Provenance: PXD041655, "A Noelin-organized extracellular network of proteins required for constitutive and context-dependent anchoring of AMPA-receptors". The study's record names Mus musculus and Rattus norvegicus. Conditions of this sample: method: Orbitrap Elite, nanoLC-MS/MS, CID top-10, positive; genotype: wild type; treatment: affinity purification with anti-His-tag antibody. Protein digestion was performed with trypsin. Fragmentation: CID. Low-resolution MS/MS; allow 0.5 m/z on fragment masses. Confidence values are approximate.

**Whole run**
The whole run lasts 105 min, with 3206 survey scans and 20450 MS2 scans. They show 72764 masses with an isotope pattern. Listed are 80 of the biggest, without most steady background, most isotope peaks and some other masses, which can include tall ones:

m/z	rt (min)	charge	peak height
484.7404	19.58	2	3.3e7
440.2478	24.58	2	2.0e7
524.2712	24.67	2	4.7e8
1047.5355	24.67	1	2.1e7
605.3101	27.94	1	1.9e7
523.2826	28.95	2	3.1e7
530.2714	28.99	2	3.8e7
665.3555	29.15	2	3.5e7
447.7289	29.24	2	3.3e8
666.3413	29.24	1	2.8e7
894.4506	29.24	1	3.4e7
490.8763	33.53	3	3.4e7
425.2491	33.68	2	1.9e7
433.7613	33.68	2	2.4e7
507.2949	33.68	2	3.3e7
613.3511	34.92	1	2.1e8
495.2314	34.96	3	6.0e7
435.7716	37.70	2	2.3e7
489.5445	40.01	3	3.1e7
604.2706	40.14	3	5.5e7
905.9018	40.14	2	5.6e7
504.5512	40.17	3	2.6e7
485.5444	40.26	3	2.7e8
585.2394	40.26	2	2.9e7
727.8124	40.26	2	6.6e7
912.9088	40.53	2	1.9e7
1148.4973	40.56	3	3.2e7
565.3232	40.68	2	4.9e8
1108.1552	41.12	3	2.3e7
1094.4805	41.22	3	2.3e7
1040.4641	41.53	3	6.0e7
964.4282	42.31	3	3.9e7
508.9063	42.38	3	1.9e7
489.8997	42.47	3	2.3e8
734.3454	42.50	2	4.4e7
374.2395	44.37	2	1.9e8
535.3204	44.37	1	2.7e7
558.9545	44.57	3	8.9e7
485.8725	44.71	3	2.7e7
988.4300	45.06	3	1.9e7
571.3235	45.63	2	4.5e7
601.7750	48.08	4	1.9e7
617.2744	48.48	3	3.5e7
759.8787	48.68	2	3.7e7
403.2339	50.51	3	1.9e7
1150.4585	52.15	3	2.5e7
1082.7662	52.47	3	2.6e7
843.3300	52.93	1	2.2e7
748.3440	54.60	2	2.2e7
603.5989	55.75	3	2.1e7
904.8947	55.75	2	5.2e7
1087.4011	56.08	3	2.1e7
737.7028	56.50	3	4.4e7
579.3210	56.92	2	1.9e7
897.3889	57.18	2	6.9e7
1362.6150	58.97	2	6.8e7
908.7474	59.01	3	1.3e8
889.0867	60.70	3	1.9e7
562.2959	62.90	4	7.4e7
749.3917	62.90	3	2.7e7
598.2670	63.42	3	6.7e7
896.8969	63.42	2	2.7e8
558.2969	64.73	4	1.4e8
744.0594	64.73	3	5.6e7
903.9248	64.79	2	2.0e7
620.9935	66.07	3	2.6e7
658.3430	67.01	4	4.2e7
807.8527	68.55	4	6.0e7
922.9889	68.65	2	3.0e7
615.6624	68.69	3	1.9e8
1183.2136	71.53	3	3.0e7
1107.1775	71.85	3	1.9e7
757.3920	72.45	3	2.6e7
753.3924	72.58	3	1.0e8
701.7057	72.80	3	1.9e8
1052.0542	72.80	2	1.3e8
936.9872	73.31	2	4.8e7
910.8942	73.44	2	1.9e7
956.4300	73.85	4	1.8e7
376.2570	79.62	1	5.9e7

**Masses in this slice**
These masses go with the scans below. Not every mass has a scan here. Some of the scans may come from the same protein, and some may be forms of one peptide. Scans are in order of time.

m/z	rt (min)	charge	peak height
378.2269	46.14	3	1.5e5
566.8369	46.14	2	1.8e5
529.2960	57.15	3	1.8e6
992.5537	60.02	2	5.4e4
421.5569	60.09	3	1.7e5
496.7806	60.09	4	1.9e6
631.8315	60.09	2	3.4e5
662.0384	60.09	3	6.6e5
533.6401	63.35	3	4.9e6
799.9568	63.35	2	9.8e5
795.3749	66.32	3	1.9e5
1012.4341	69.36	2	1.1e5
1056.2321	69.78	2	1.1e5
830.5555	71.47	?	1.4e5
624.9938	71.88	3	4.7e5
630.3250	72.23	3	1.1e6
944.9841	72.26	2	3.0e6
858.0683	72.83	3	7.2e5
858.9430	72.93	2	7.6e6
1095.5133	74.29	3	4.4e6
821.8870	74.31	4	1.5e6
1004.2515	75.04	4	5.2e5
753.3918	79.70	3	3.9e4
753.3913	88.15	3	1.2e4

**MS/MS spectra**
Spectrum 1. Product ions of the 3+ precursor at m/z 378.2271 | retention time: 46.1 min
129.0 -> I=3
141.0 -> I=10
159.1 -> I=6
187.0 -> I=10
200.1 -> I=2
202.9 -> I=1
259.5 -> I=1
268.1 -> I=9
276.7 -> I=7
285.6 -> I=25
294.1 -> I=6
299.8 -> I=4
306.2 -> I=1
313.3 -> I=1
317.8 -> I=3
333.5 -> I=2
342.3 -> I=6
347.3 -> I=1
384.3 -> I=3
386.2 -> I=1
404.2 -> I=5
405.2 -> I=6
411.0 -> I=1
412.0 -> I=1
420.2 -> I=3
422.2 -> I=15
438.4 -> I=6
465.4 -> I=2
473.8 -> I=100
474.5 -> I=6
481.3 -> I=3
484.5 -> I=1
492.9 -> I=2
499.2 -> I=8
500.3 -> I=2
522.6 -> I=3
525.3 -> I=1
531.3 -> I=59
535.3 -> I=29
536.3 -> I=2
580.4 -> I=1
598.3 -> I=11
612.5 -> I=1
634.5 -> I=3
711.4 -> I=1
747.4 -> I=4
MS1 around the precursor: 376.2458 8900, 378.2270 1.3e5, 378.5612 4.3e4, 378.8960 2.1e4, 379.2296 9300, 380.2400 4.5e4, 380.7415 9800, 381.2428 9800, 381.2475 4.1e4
Interpretation: ADAKLVLQFK
Estimated confidence: almost certain
Peak labels: 129.0 [y1-H2O], 159.1 [a2], 187.0 [b2], 268.1 [y4 2+], 294.1 [y2], 299.8 [b6 2+], 317.8 [y5 2+], 404.2 [y3-H2O], 405.2 [y3-NH3], 420.2 [b8 2+], 422.2 [y3], 438.4 [y7 2+], 473.8 [y8 2+], 481.3 [b5-H2O], 499.2 [b5], 500.3 [b5 isotope], 531.3 [y9 2+], 535.3 [y4], 536.3 [y4 isotope], 598.3 [b6], 634.5 [y5], 711.4 [b7], 747.4 [y6]

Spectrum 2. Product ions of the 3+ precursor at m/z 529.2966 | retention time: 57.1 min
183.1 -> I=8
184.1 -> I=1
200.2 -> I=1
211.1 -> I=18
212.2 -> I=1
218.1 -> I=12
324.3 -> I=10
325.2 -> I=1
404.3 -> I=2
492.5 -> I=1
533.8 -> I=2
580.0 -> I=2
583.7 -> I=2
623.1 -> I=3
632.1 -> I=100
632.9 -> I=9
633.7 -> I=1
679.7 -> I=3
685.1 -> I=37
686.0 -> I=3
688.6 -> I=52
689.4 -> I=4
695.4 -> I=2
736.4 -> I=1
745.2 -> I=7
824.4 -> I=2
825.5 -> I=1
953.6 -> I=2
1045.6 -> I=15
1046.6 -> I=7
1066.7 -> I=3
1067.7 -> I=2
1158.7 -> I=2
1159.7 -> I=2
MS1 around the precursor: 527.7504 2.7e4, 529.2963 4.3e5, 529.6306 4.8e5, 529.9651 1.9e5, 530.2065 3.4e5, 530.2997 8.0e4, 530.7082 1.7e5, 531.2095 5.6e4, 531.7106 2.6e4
Interpretation: PLIPVLEEYKADAK
Estimated confidence: almost certain
Peak labels: 183.1 [a2], 211.1 [b2], 218.1 [y2], 324.3 [b3], 404.3 [y4], 632.1 [y11 2+], 685.1 [b12 2+], 688.6 [y12 2+], 695.4 [y6], 745.2 [y13 2+], 824.4 [y7], 825.5 [y7 isotope], 953.6 [y8], 1066.7 [y9], 1067.7 [y9 isotope]

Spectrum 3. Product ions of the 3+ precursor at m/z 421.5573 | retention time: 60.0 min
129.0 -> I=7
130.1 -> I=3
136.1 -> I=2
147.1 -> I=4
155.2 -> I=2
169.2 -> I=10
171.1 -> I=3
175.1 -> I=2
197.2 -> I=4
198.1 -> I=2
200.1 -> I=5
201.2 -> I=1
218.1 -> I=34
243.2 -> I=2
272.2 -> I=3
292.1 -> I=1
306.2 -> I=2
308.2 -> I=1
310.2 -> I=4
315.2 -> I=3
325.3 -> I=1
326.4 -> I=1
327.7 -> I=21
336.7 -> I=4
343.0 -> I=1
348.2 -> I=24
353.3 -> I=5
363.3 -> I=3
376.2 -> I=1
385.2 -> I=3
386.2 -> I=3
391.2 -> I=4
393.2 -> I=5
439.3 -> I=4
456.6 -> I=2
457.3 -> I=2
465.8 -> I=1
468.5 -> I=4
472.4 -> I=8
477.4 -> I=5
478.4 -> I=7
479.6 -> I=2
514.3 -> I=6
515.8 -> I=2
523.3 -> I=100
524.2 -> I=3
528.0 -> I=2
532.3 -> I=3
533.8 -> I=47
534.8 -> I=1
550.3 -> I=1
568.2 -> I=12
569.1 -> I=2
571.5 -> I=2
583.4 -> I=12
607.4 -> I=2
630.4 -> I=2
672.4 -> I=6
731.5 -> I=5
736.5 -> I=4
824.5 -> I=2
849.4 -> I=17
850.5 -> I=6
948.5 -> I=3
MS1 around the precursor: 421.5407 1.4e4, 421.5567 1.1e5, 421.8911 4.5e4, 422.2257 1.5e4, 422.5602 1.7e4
Compared with scan 2, this peptide measures about 323.22 Da lighter. The peaks in common include that scan's y2 and y7. Moved by the same mass, divided by the ion's charge: scan 2's b12 2+ to 523.3 (b9 2+ here), y13 2+ to 583.4 (y10 2+ here).
Interpretation: PVLEEYKADAK
Estimated confidence: almost certain
Peak labels: 129.0 [y1-H2O], 147.1 [y1], 169.2 [a2], 197.2 [b2], 200.1 [y2-H2O], 218.1 [y2], 310.2 [b3], 315.2 [y3-H2O], 348.2 [y6 2+], 386.2 [y4-H2O], 439.3 [b4], 477.4 [y8 2+], 523.3 [b9 2+], 532.3 [y5], 533.8 [y9 2+], 568.2 [b5], 569.1 [b5 isotope], 583.4 [y10 2+], 731.5 [b6], 824.5 [y7]

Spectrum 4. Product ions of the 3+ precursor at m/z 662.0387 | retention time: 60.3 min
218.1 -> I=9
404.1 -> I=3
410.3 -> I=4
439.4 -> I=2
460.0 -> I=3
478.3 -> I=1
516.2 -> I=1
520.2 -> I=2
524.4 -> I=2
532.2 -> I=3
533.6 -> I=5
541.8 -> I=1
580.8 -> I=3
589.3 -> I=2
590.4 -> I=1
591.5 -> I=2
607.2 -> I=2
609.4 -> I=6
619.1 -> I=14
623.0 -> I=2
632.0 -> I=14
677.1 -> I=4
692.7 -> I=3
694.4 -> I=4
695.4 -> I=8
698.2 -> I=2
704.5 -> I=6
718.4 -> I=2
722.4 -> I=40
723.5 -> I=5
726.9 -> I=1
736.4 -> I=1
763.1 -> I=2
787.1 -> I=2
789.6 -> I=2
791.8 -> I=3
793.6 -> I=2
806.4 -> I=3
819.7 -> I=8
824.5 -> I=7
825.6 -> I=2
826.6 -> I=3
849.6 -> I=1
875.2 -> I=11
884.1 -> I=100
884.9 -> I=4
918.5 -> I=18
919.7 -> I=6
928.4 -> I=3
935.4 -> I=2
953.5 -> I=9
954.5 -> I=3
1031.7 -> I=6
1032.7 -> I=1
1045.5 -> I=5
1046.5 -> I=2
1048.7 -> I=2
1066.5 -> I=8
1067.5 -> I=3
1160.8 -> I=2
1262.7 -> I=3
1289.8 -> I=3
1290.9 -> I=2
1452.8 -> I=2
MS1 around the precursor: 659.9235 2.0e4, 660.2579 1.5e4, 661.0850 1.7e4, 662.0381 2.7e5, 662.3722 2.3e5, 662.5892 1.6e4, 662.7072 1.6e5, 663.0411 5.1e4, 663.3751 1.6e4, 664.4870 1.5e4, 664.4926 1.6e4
Compared with scan 2, this peptide measures about 398.23 Da heavier. The peaks in common include scan 2's y2, y4, y6, y7, y8, y9 and y11 2+. Moved by the same mass, divided by the ion's charge: that scan's b2 to 609.4 (b5 here), b3 to 722.4 (b6 here), b12 2+ to 884.1 (b15 2+ here).
Interpretation: ELRPLIPVLEEYKADAK
Estimated confidence: almost certain
Peak labels: 218.1 [y2], 404.1 [y4], 410.3 [b7 2+], 460.0 [b8 2+], 532.2 [y5], 533.6 [y9 2+], 580.8 [b10 2+], 609.4 [b5], 619.1 [y16 3+], 632.0 [y11 2+], 694.4 [a6], 695.4 [y6], 704.5 [b6-H2O], 722.4 [b6], 723.5 [b6 isotope], 793.6 [y14 2+], 806.4 [y7-H2O], 824.5 [y7], 825.6 [y7 isotope], 826.6 [b14 2+], 875.2 [b15-H2O 2+], 884.1 [b15 2+], 918.5 [b8], 953.5 [y8], 954.5 [y8 isotope], 1031.7 [b9], 1032.7 [b9 isotope], 1066.5 [y9], 1067.5 [y9 isotope], 1160.8 [b10], 1262.7 [y11], 1289.8 [b11], 1290.9 [b11 isotope], 1452.8 [b12]

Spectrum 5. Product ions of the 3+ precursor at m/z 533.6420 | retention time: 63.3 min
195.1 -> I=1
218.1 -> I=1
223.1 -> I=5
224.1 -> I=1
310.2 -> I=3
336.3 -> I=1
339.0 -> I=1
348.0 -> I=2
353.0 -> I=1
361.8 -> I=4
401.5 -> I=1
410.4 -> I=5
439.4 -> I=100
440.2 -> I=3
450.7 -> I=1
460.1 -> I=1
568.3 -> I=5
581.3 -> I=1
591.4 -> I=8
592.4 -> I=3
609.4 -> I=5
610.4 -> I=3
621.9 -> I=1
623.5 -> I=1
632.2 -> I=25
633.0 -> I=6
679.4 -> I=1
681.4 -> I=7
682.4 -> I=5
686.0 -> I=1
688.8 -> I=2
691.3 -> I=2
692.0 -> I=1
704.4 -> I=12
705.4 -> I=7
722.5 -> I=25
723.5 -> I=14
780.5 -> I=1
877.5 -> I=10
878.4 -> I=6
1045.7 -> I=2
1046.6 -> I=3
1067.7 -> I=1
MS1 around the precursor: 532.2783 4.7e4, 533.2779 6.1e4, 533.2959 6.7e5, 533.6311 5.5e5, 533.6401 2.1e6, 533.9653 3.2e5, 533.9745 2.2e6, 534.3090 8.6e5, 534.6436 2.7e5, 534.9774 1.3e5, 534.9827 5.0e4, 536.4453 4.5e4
Compared with scan 4, this peptide measures about 385.19 Da lighter. Shared peaks include that scan's b5, b6 and b7 2+. Shifted by that mass, divided by the ion's charge: that scan's y6 to 310.2 (y2 here), y8 to 568.3 (y4 here), y9 to 681.4 (y5 here), y11 to 877.5 (y7 here), y11 2+ to 439.4 (y7 2+ here).
Interpretation: ELRPLIPVLEEYK
Estimated confidence: almost certain
Peak labels: 310.2 [y2], 361.8 [b6 2+], 410.4 [b7 2+], 439.4 [y7 2+], 568.3 [y4], 591.4 [b5-H2O], 609.4 [b5], 681.4 [y5], 704.4 [b6-H2O], 705.4 [b6-H2O isotope], 722.5 [b6], 723.5 [b6 isotope], 877.5 [y7], 878.4 [y7 isotope]

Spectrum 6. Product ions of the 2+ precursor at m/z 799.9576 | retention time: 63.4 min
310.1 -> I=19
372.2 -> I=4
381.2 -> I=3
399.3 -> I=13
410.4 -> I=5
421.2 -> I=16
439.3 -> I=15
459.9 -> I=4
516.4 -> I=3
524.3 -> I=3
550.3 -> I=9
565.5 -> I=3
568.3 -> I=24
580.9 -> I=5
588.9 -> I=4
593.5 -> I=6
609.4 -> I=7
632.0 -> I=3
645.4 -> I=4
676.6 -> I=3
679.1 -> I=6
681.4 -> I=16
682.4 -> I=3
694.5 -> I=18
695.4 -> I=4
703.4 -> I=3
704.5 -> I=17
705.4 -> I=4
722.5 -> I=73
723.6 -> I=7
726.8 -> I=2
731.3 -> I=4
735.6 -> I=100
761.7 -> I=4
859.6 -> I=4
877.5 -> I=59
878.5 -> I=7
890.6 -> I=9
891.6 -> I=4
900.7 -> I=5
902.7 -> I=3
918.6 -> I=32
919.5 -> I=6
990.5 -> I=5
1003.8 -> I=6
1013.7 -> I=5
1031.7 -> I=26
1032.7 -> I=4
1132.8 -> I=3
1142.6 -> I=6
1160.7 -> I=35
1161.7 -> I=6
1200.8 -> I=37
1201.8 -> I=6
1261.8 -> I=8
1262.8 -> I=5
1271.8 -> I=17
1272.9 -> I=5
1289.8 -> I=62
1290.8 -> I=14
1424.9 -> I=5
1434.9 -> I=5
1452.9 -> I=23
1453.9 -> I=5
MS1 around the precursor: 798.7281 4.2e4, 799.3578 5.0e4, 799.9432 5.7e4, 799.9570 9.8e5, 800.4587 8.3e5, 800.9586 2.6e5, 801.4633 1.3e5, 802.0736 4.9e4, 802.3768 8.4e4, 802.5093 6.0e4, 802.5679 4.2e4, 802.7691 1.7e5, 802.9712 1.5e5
Same neutral mass as scan 5, at another charge and at about the same time. Recurring here: that scan's b5, b6, y2, y4, y5 and y7.
Interpretation: ELRPLIPVLEEYK
Estimated confidence: almost certain
Peak labels: 310.1 [y2], 381.2 [b3-H2O], 399.3 [b3], 421.2 [y3-H2O], 439.3 [y3], 550.3 [y4-H2O], 568.3 [y4], 609.4 [b5], 679.1 [y11 2+], 681.4 [y5], 682.4 [y5 isotope], 694.5 [a6], 704.5 [b6-H2O], 722.5 [b6], 723.6 [b6 isotope], 735.6 [y12 2+], 859.6 [y7-H2O], 877.5 [y7], 878.5 [y7 isotope], 890.6 [a8], 900.7 [b8-H2O], 918.6 [b8], 919.5 [b8 isotope], 990.5 [y8], 1003.8 [a9], 1013.7 [b9-H2O], 1031.7 [b9], 1032.7 [b9 isotope], 1132.8 [a10], 1160.7 [b10], 1161.7 [b10 isotope], 1200.8 [y10], 1201.8 [y10 isotope], 1261.8 [a11], 1271.8 [b11-H2O], 1289.8 [b11], 1290.8 [b11 isotope], 1424.9 [a12], 1434.9 [b12-H2O], 1452.9 [b12], 1453.9 [b12 isotope]

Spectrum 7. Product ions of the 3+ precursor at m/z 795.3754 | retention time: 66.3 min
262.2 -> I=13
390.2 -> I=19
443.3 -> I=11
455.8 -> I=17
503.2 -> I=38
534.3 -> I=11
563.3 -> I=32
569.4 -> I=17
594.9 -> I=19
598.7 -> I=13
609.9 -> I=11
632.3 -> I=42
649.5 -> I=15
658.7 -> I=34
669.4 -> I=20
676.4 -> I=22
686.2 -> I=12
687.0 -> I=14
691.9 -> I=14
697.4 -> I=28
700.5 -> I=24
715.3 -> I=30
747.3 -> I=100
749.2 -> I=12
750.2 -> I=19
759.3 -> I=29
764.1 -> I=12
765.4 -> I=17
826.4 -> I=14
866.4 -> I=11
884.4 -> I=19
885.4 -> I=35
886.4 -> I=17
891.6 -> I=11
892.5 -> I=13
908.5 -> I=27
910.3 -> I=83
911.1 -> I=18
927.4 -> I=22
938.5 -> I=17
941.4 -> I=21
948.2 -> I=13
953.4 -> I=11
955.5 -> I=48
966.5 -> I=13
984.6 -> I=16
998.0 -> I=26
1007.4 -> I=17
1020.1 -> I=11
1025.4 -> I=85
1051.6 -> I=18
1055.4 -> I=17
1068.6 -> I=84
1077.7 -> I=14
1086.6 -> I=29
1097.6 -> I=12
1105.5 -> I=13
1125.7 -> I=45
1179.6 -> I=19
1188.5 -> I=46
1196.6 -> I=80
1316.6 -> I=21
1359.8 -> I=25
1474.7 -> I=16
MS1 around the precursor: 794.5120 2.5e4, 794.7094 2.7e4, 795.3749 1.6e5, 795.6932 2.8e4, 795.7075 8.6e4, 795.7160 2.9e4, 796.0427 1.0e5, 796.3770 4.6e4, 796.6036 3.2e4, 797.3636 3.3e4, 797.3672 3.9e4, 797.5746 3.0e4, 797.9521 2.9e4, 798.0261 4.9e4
Interpretation: VLNELQEEIGAYDYDELQSR
Estimated confidence: almost certain
Peak labels: 262.2 [y2], 390.2 [y3], 455.8 [y7 2+], 503.2 [y4], 563.3 [b10 2+], 569.4 [b5], 594.9 [y9 2+], 598.7 [b11 2+], 632.3 [y5], 658.7 [y11 2+], 669.4 [a6], 697.4 [b6], 715.3 [y12 2+], 747.3 [y6], 826.4 [b7], 892.5 [y7-H2O], 908.5 [y15 2+], 910.3 [y7], 938.5 [b8-NH3], 941.4 [b16 2+], 955.5 [b8], 998.0 [b17 2+], 1007.4 [y8-H2O], 1025.4 [y8], 1051.6 [b9-NH3], 1068.6 [b9], 1086.6 [y18 2+], 1105.5 [b19 2+], 1125.7 [b10], 1179.6 [b11-NH3], 1188.5 [y9], 1196.6 [b11], 1316.6 [y11], 1359.8 [b12], 1474.7 [b13]

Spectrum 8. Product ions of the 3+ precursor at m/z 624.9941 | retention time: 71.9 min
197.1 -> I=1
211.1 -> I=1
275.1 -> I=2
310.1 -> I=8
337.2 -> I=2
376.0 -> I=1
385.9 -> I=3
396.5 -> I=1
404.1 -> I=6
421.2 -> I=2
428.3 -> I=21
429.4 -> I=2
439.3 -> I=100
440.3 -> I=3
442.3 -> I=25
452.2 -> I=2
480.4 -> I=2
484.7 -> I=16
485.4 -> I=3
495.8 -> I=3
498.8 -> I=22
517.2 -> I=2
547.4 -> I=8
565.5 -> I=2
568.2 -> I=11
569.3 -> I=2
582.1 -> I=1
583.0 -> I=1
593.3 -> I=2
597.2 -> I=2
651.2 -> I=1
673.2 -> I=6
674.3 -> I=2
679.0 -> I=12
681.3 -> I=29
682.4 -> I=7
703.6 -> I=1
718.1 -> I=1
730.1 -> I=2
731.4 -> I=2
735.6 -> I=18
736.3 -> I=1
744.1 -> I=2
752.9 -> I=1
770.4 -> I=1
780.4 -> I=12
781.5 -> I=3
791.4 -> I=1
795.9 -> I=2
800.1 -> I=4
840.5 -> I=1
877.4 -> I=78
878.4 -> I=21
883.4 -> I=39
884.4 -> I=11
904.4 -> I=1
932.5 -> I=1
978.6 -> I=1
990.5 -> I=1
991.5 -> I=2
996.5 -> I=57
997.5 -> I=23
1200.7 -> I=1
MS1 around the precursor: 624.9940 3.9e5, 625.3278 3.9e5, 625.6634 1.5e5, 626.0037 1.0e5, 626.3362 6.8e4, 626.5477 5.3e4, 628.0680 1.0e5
Against scan 5, this peptide measures about 274.06 Da heavier. Recurring here: scan 5's y2, y4, y5 and y7. Shifted by that mass, divided by the ion's charge: that scan's b5 to 883.4 (b7 here), b6 to 996.5 (b8 here), b6 2+ to 498.8 (b8 2+ here), b7 2+ to 547.4 (b9 2+ here).
Interpretation: (+27.99)-MDELRPLIPVLEEYK
Estimated confidence: highly likely
Peak labels: 310.1 [y2], 385.9 [b6 2+], 404.1 [b3], 439.3 [y7 2+ or y3], 442.3 [b7 2+], 484.7 [y12-H2O 3+], 495.8 [y8 2+], 498.8 [b8 2+], 517.2 [b4], 547.4 [b9 2+], 568.2 [y4], 569.3 [y4 isotope], 673.2 [b5], 674.3 [b5 isotope], 679.0 [y11 2+], 681.3 [y5], 682.4 [y5 isotope], 735.6 [y12 2+], 780.4 [y6], 781.5 [y6 isotope], 800.1 [y13 2+], 877.4 [y7], 878.4 [y7 isotope], 883.4 [b7], 884.4 [b7 isotope], 990.5 [y8], 996.5 [b8], 997.5 [b8 isotope], 1200.7 [y10]

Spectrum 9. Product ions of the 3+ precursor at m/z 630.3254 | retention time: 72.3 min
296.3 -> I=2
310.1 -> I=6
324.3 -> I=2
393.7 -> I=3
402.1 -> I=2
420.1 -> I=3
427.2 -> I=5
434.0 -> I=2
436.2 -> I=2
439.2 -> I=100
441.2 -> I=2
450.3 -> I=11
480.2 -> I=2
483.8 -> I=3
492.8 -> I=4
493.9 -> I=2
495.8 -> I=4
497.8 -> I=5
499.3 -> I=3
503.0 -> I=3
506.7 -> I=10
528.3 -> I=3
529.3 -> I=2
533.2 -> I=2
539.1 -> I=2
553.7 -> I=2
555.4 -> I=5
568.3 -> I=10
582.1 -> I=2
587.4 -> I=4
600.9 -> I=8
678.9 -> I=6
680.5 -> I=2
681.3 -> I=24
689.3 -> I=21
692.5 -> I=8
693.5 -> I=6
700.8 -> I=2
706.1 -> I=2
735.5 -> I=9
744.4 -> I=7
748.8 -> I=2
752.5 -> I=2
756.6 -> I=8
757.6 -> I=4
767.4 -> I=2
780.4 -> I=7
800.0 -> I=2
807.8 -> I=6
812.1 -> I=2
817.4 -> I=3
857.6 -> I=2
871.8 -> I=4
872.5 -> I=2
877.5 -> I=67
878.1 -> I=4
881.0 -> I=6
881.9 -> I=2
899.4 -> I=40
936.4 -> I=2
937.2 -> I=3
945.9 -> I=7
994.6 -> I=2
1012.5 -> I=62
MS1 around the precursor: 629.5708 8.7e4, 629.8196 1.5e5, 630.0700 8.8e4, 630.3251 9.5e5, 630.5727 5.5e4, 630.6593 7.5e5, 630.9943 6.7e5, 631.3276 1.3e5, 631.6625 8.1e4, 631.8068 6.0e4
Against scan 8, the neutral mass is about 15.99 Da heavier. The peaks in common include that scan's y4, y5, y6, y7, y8 2+, y11 2+, y12 2+ and y13 2+. Shifted by that mass, divided by the ion's charge: scan 8's b3 to 420.1, b4 to 533.2, b5 to 689.3, b6 2+ to 393.7, b7 to 899.4.
Interpretation: (+27.99)-M(+15.99)DELRPLIPVLEEYK
Estimated confidence: highly likely
Peak labels: 310.1 [y2], 393.7 [b6 2+], 402.1 [b3-H2O], 420.1 [b3], 439.2 [y3], 450.3 [b7 2+], 495.8 [y8 2+], 506.7 [b8 2+], 533.2 [b4], 555.4 [b9 2+], 568.3 [y4], 600.9 [y10 2+], 678.9 [y11 2+], 681.3 [y5], 689.3 [b5], 735.5 [y12 2+], 780.4 [y6], 800.0 [y13 2+], 877.5 [y7], 899.4 [b7], 1012.5 [b8]

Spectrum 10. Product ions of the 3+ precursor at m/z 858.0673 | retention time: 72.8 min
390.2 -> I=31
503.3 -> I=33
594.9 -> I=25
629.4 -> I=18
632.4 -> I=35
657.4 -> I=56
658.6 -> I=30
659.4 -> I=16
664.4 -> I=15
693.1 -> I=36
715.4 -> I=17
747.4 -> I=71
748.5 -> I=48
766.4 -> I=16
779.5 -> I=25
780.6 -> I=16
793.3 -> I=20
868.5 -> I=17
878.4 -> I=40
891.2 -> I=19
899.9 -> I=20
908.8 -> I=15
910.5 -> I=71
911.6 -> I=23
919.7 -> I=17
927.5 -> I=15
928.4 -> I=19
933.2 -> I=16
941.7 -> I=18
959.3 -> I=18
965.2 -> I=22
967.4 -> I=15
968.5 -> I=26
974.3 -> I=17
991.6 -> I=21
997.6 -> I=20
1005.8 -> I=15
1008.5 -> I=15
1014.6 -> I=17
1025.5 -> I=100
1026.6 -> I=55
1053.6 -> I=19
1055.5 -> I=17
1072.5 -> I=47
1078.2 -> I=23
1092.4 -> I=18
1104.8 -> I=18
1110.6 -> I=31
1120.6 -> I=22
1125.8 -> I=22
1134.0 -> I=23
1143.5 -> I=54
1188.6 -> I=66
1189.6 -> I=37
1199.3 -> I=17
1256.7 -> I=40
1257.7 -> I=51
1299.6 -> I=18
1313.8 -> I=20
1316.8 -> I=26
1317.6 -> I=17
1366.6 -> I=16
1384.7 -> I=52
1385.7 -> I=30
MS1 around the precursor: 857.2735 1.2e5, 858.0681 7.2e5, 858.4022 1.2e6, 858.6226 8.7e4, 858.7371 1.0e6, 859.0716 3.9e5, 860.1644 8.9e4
Against scan 7, this peptide measures about 188.08 Da heavier. Recurring here: that scan's y5, y6, y7, y8, y9, y9 2+, y12 2+ and y15 2+. Shifted by that mass, divided by the ion's charge: scan 7's b7 to 1014.6 (b9 here), b8 to 1143.5 (b10 here), b9 to 1256.7 (b11 here), b10 to 1313.8 (b12 here), b10 2+ to 657.4 (b12 2+ here).
Interpretation: TSVLNELQEEIGAYDYDELQSR
Estimated confidence: almost certain
Peak labels: 390.2 [y3], 503.3 [y4], 594.9 [y9 2+], 632.4 [y5], 657.4 [b12 2+], 693.1 [b13 2+], 715.4 [y12 2+], 747.4 [y6], 868.5 [b8-NH3], 908.8 [y15 2+], 910.5 [y7], 911.6 [y7 isotope], 965.2 [y16 2+], 1008.5 [y8-NH3], 1014.6 [b9], 1025.5 [y8], 1026.6 [y8 isotope], 1092.4 [b19 2+], 1143.5 [b10], 1188.6 [y9], 1189.6 [y9 isotope], 1256.7 [b11], 1299.6 [y11-NH3], 1313.8 [b12], 1384.7 [b13], 1385.7 [b13 isotope]

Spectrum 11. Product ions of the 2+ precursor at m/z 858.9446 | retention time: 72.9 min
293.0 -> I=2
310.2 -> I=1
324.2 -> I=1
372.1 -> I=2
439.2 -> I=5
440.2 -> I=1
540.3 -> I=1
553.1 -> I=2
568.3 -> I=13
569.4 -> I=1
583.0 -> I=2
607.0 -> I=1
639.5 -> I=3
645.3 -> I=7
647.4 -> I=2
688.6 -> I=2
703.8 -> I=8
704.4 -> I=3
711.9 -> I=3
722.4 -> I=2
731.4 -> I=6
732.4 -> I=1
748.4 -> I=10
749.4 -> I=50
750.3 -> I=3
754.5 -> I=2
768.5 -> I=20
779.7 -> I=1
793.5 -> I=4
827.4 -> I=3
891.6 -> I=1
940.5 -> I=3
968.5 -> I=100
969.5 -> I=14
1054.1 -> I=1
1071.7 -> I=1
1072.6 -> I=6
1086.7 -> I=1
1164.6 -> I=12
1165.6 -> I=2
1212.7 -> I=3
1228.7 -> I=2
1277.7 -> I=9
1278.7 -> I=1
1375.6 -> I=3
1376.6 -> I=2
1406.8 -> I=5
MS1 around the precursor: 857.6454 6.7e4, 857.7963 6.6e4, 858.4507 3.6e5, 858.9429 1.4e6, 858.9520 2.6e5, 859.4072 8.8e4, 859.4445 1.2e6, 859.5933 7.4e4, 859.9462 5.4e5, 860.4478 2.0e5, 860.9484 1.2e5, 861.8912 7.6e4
Interpretation: MDELRPLIPVLEEY
Estimated confidence: almost certain
Peak labels: 293.0 [y2-H2O], 639.5 [b11 2+], 645.3 [b5], 731.4 [y6-H2O], 732.4 [y6-H2O isotope], 749.4 [y6], 750.3 [y6 isotope], 768.5 [b13 2+], 793.5 [y13 2+], 827.4 [a7], 940.5 [a8], 968.5 [b8], 969.5 [b8 isotope], 1072.6 [y9], 1164.6 [b10], 1165.6 [b10 isotope], 1277.7 [b11], 1278.7 [b11 isotope], 1406.8 [b12]

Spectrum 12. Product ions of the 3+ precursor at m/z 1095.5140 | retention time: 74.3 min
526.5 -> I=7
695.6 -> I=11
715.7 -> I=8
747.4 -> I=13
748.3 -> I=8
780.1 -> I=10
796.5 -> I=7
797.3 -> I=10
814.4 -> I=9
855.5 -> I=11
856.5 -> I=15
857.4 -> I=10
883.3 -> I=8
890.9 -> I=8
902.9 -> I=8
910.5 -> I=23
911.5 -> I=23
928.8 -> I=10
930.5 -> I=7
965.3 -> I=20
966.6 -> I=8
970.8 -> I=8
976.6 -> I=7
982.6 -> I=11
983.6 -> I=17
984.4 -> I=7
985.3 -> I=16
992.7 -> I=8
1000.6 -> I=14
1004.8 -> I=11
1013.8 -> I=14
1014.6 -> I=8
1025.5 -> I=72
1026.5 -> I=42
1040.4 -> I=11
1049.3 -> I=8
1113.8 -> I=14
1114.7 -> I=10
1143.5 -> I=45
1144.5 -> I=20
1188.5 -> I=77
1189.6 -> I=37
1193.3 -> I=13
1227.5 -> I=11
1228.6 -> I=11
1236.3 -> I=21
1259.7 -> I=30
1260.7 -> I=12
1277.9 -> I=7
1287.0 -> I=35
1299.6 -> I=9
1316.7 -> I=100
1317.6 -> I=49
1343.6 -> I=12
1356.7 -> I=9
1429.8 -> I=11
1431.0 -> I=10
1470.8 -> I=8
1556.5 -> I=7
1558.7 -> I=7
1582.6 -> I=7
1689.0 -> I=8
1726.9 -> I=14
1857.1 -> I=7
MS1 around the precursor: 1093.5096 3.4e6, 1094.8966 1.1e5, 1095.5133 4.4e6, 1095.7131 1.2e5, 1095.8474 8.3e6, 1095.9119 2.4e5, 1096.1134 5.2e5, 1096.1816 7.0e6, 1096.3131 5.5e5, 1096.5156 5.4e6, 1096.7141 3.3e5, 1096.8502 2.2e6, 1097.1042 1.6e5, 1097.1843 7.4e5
Compared with scan 10, the neutral mass is about 712.34 Da heavier. Shared peaks include that scan's y6, y7, y8, y9, y12 2+ and y16 2+. Moved by the same mass, divided by the ion's charge: scan 10's b9 to 1726.9 (b15 here), b12 2+ to 1013.8 (b18 2+ here), b13 2+ to 1049.3 (b19 2+ here).
Interpretation: EEVQNLTSVLNELQEEIGAYDYDELQSR
Estimated confidence: almost certain
Peak labels: 715.7 [y12 2+], 747.4 [y6], 780.1 [y13 2+], 796.5 [b7-H2O], 814.4 [b7], 883.3 [b8-H2O], 910.5 [y7], 928.8 [b16 2+], 965.3 [y16 2+], 982.6 [b9-H2O], 983.6 [b9-NH3], 984.4 [b9-NH3 isotope], 985.3 [b17 2+], 1000.6 [b9], 1004.8 [b18-H2O 2+], 1013.8 [b18 2+], 1025.5 [y8], 1026.5 [y8 isotope], 1049.3 [b19 2+], 1113.8 [b10], 1114.7 [b10 isotope], 1143.5 [y19 2+], 1188.5 [y9], 1189.6 [y9 isotope], 1236.3 [y21 2+], 1259.7 [y10], 1260.7 [y10 isotope], 1277.9 [y22-H2O 2+], 1287.0 [y22 2+], 1299.6 [y11-NH3], 1316.7 [y11], 1317.6 [y11 isotope], 1343.6 [y23 2+], 1356.7 [b12], 1429.8 [y12], 1431.0 [y12 isotope], 1558.7 [y13], 1726.9 [b15]

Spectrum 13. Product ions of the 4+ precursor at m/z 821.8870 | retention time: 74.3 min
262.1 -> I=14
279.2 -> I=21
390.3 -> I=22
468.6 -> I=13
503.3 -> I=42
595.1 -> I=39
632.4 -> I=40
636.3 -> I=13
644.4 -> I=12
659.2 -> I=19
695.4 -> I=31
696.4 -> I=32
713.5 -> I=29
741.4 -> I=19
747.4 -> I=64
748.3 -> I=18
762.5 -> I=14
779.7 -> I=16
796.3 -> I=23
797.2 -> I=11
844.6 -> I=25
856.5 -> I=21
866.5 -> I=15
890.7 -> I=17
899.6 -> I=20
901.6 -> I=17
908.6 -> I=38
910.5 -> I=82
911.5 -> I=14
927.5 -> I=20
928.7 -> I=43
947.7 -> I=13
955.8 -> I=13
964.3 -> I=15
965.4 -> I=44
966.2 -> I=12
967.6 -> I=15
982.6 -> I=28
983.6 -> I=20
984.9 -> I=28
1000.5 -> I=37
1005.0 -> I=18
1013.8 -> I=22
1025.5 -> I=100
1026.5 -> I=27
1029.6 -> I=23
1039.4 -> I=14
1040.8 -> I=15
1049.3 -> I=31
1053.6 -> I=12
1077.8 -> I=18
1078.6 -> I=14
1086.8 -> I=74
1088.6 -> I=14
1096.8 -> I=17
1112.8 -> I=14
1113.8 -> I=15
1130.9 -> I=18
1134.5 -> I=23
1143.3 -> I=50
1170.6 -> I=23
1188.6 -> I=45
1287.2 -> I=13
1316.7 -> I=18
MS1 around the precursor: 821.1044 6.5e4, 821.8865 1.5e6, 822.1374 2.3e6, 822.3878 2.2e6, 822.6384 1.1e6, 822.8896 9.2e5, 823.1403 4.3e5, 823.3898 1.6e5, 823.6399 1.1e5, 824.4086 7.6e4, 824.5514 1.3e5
Same neutral mass as scan 12, in a different charge state and at about the same time. Recurring here: that scan's b19 2+, y6, y7, y8, y9, y11, y16 2+ and y19 2+.
Interpretation: EEVQNLTSVLNELQEEIGAYDYDELQSR
Estimated confidence: almost certain
Peak labels: 262.1 [y2], 390.3 [y3], 503.3 [y4], 595.1 [y9 2+], 632.4 [y5], 695.4 [b6-H2O], 696.4 [b6-NH3], 713.5 [b6], 747.4 [y6], 748.3 [y6 isotope], 844.6 [y14 2+], 901.6 [b8], 908.6 [y15 2+], 910.5 [y7], 911.5 [y7 isotope], 928.7 [b16 2+], 965.4 [y16 2+], 982.6 [b9-H2O], 984.9 [b17 2+], 1000.5 [b9], 1013.8 [b18 2+], 1025.5 [y8], 1026.5 [y8 isotope], 1029.6 [y17 2+], 1049.3 [b19 2+], 1086.8 [y18 2+], 1113.8 [b10], 1130.9 [b20 2+], 1143.3 [y19 2+], 1170.6 [y9-H2O], 1188.6 [y9], 1316.7 [y11]

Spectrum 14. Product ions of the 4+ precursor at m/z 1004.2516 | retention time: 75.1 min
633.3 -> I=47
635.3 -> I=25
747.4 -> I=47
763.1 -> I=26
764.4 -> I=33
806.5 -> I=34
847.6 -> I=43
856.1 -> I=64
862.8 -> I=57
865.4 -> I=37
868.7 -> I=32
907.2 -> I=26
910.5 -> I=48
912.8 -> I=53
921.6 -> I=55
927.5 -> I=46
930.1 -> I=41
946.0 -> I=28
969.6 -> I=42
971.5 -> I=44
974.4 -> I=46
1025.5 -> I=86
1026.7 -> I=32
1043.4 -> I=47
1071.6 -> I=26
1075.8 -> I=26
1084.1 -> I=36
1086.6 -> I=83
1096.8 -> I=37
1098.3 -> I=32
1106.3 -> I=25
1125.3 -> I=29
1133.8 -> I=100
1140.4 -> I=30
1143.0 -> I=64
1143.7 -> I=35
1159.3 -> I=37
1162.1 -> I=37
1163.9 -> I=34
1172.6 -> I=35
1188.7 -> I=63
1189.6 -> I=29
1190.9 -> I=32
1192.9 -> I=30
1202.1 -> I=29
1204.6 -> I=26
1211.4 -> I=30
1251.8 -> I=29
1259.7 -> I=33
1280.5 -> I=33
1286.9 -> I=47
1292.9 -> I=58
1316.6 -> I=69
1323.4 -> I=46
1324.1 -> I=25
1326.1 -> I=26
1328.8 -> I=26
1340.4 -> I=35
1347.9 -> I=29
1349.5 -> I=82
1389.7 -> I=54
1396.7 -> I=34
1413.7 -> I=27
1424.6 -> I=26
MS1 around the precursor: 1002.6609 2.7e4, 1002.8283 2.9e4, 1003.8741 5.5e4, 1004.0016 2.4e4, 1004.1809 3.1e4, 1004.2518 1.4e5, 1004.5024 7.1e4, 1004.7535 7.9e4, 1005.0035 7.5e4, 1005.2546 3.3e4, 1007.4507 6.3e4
Interpretation: LVLQFKEEVQNLTSVLNELQEEIGAYDYDELQSR at M+1
Estimated confidence: more likely than not
Competing matches: LVLQFKEEVQNLTSVLN(+0.98)ELQEEIGAYDYDELQSR, less likely; LVLQFKEEVQN(+0.98)LTSVLNELQEEIGAYDYDELQSR, less likely
Deamidation and a 13C precursor both add about 1 Da.
Peak labels, taking the likeliest candidate: 747.4 [y6], 910.5 [y7], 921.6 [b16 2+], 969.6 [b8-H2O or b17-H2O 2+], 1025.5 [y8], 1026.7 [y8 isotope], 1043.4 [b18 2+], 1086.6 [b9 or y18 2+], 1143.0 [y19 2+], 1163.9 [b20 2+], 1188.7 [y9], 1189.6 [y9 isotope], 1192.9 [y20 2+], 1259.7 [y10], 1286.9 [y22 2+], 1292.9 [b22 2+], 1316.6 [y11], 1328.8 [b11], 1349.5 [b23 2+], 1413.7 [b25 2+]

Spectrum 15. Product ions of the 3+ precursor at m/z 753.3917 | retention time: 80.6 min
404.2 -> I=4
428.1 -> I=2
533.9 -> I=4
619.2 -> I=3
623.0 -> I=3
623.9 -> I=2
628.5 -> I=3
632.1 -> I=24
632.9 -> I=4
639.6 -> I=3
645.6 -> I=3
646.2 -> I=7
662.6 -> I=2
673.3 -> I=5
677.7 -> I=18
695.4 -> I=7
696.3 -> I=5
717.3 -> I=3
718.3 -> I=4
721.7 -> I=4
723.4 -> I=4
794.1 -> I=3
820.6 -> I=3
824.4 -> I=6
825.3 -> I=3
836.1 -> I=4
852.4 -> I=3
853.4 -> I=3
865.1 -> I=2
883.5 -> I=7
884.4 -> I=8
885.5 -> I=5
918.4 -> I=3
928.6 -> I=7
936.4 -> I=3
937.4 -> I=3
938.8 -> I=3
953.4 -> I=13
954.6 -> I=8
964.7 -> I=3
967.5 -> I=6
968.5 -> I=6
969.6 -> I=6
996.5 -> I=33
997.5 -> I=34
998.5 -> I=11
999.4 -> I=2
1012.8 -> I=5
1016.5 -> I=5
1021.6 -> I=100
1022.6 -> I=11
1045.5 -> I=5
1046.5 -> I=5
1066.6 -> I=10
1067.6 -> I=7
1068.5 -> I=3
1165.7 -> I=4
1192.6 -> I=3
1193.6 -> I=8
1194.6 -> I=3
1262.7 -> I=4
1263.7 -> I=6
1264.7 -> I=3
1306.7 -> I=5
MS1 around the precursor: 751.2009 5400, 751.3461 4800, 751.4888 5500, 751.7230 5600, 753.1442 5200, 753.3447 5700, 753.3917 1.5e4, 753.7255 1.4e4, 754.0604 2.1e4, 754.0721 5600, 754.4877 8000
Compared with scan 8, the neutral mass is about 385.19 Da heavier. Recurring here: scan 8's b5, b7 and b8. Moved by the same mass: scan 8's y2 to 695.4 (y6 here), y4 to 953.4 (y8 here), y5 to 1066.6 (y9 here), y6 to 1165.7 (y10 here), y7 to 1262.7 (y11 here).
Interpretation: (+27.99)-MDELRPLIPVLEEYKADAK
Estimated confidence: more likely than not
Peak labels: 533.9 [y9 2+], 632.1 [y11 2+], 673.3 [b5], 695.4 [y6], 824.4 [y7], 825.3 [y7 isotope], 883.5 [b7], 936.4 [y8-NH3], 953.4 [y8], 954.6 [y8 isotope], 996.5 [b8], 1066.6 [y9], 1067.6 [y9 isotope], 1165.7 [y10], 1192.6 [b10], 1262.7 [y11]

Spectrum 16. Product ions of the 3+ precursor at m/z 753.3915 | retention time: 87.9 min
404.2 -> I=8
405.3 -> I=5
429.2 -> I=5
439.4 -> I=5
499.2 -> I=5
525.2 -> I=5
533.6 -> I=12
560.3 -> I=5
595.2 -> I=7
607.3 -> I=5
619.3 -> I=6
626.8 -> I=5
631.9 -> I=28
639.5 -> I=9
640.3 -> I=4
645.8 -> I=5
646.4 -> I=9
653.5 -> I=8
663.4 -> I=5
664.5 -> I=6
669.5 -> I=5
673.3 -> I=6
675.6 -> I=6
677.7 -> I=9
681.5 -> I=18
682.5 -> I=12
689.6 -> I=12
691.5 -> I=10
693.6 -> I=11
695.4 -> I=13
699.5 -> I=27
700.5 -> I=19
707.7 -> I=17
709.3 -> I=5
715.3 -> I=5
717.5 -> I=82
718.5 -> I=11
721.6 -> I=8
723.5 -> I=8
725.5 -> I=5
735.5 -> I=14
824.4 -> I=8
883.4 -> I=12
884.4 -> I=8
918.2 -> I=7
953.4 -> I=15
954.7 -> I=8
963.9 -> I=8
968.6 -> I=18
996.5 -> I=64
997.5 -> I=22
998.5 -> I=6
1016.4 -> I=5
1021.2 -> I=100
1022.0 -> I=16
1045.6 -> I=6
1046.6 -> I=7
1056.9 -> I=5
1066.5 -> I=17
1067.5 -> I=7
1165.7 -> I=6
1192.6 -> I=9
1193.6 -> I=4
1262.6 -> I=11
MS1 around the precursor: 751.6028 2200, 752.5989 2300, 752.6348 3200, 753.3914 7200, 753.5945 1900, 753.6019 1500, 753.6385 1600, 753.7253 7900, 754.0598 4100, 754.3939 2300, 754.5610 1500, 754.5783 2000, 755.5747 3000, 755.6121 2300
Relative to scan 8, the neutral mass is about 385.19 Da heavier. Recurring here: that scan's b5, b7 and b8. Shifted by that mass: scan 8's y2 to 695.4 (y6 here), y4 to 953.4 (y8 here), y5 to 1066.5 (y9 here), y6 to 1165.7 (y10 here), y7 to 1262.6 (y11 here).
Interpretation: (+27.99)-MDELRPLIPVLEEYKADAK
Estimated confidence: more likely than not
Peak labels: 404.2 [y4], 533.6 [y9 2+], 631.9 [y11 2+], 653.5 [b11 2+], 673.3 [b5], 695.4 [y6], 717.5 [b12 2+], 824.4 [y7], 883.4 [b7], 884.4 [b7 isotope], 953.4 [y8], 954.7 [b16-H2O 2+], 963.9 [b16 2+], 996.5 [b8], 997.5 [b8 isotope], 1021.2 [b17 2+], 1066.5 [y9], 1067.5 [y9 isotope], 1165.7 [y10], 1192.6 [b10], 1193.6 [b10 isotope], 1262.6 [y11]

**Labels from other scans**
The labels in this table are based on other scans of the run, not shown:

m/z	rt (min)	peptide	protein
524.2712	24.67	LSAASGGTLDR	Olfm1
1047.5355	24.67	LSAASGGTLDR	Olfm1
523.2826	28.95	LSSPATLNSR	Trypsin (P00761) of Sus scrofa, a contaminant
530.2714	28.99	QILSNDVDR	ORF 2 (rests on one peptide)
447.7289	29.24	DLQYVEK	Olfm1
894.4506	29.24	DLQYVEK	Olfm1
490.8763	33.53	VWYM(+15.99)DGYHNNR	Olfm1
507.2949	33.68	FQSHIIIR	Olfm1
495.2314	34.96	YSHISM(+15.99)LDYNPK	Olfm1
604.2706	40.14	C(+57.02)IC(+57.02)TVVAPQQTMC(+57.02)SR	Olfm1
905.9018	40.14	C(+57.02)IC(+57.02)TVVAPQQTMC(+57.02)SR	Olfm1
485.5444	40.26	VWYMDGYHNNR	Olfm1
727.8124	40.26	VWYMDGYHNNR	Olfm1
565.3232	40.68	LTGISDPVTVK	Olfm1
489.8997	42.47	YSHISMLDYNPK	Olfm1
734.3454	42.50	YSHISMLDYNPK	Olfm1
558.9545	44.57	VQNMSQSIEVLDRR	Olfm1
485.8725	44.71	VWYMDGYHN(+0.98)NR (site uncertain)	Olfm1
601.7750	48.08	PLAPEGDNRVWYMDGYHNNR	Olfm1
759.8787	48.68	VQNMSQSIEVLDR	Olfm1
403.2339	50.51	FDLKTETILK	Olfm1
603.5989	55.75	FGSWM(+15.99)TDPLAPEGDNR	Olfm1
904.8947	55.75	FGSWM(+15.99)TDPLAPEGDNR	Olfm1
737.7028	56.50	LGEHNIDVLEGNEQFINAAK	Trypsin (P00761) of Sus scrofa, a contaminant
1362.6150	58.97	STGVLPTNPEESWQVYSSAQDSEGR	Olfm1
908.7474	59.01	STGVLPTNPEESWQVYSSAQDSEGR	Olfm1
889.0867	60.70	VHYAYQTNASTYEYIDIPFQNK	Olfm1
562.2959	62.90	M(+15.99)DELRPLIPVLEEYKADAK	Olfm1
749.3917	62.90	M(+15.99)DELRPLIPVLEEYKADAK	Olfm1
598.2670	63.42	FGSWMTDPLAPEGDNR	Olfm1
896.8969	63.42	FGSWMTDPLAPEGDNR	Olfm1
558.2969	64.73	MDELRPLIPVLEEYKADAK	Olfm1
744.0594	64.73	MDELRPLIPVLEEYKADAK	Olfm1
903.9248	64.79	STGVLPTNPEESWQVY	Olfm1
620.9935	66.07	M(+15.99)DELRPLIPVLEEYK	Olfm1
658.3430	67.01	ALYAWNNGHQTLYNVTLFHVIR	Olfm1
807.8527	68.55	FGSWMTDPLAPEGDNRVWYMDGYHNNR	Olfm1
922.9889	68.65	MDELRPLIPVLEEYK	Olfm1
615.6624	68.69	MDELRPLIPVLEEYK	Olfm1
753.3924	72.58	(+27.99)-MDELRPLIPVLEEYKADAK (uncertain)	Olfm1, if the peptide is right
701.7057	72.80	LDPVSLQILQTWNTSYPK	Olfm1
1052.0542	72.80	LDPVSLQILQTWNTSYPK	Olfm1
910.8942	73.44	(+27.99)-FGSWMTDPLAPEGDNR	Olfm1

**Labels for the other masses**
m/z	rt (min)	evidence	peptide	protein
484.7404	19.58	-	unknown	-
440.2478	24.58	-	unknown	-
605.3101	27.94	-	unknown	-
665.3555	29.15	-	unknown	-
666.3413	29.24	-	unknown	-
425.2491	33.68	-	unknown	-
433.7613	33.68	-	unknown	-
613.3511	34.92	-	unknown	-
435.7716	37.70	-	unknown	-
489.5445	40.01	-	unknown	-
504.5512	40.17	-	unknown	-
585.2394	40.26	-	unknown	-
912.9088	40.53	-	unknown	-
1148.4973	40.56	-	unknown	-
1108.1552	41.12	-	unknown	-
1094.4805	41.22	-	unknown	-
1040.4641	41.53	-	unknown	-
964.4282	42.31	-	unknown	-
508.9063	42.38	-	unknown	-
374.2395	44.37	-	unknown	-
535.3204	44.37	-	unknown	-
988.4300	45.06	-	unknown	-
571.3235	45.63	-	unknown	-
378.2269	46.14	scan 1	ADAKLVLQFK	Olfm1
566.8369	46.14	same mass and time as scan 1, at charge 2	ADAKLVLQFK	Olfm1
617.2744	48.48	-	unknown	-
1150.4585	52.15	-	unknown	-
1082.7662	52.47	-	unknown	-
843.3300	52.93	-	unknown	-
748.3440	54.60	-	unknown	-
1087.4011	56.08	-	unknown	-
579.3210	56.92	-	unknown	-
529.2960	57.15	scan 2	PLIPVLEEYKADAK	Olfm1
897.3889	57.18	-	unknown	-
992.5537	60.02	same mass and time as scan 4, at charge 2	ELRPLIPVLEEYKADAK	Olfm1
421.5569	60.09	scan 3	PVLEEYKADAK	Olfm1
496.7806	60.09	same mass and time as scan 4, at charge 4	ELRPLIPVLEEYKADAK	Olfm1
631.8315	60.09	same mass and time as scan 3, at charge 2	PVLEEYKADAK	Olfm1
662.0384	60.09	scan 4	ELRPLIPVLEEYKADAK	Olfm1
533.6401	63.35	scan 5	ELRPLIPVLEEYK	Olfm1
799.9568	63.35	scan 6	ELRPLIPVLEEYK	Olfm1
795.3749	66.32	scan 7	VLNELQEEIGAYDYDELQSR	Olfm1
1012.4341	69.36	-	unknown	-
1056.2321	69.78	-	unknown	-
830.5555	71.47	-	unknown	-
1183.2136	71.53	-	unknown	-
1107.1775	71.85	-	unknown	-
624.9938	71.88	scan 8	(+27.99)-MDELRPLIPVLEEYK	Olfm1
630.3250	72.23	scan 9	(+27.99)-M(+15.99)DELRPLIPVLEEYK	Olfm1
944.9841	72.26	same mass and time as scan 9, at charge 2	(+27.99)-M(+15.99)DELRPLIPVLEEYK	Olfm1
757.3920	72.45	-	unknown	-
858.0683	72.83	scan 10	TSVLNELQEEIGAYDYDELQSR	Olfm1
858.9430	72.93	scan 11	MDELRPLIPVLEEY	Olfm1
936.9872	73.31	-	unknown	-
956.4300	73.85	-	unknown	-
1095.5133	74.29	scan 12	EEVQNLTSVLNELQEEIGAYDYDELQSR	Olfm1
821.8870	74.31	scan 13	EEVQNLTSVLNELQEEIGAYDYDELQSR	Olfm1
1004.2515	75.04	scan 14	LVLQFKEEVQNLTSVLNELQEEIGAYDYDELQSR at M+1 (uncertain)	Olfm1
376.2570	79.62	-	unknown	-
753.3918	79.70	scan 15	(+27.99)-MDELRPLIPVLEEYKADAK (uncertain)	Olfm1, if the peptide is right
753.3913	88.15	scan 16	(+27.99)-MDELRPLIPVLEEYKADAK (uncertain)	Olfm1, if the peptide is right

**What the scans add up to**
- Scans 1, 2, 3, 4, 5, 6, 7, 8, 9, 10, 11, 12, 13 and 14: 11 peptides of Noelin (Olfm1, O88998). These scans cover residues 158-210 of its 485 residues. Scans 15 and 16 may belong here too.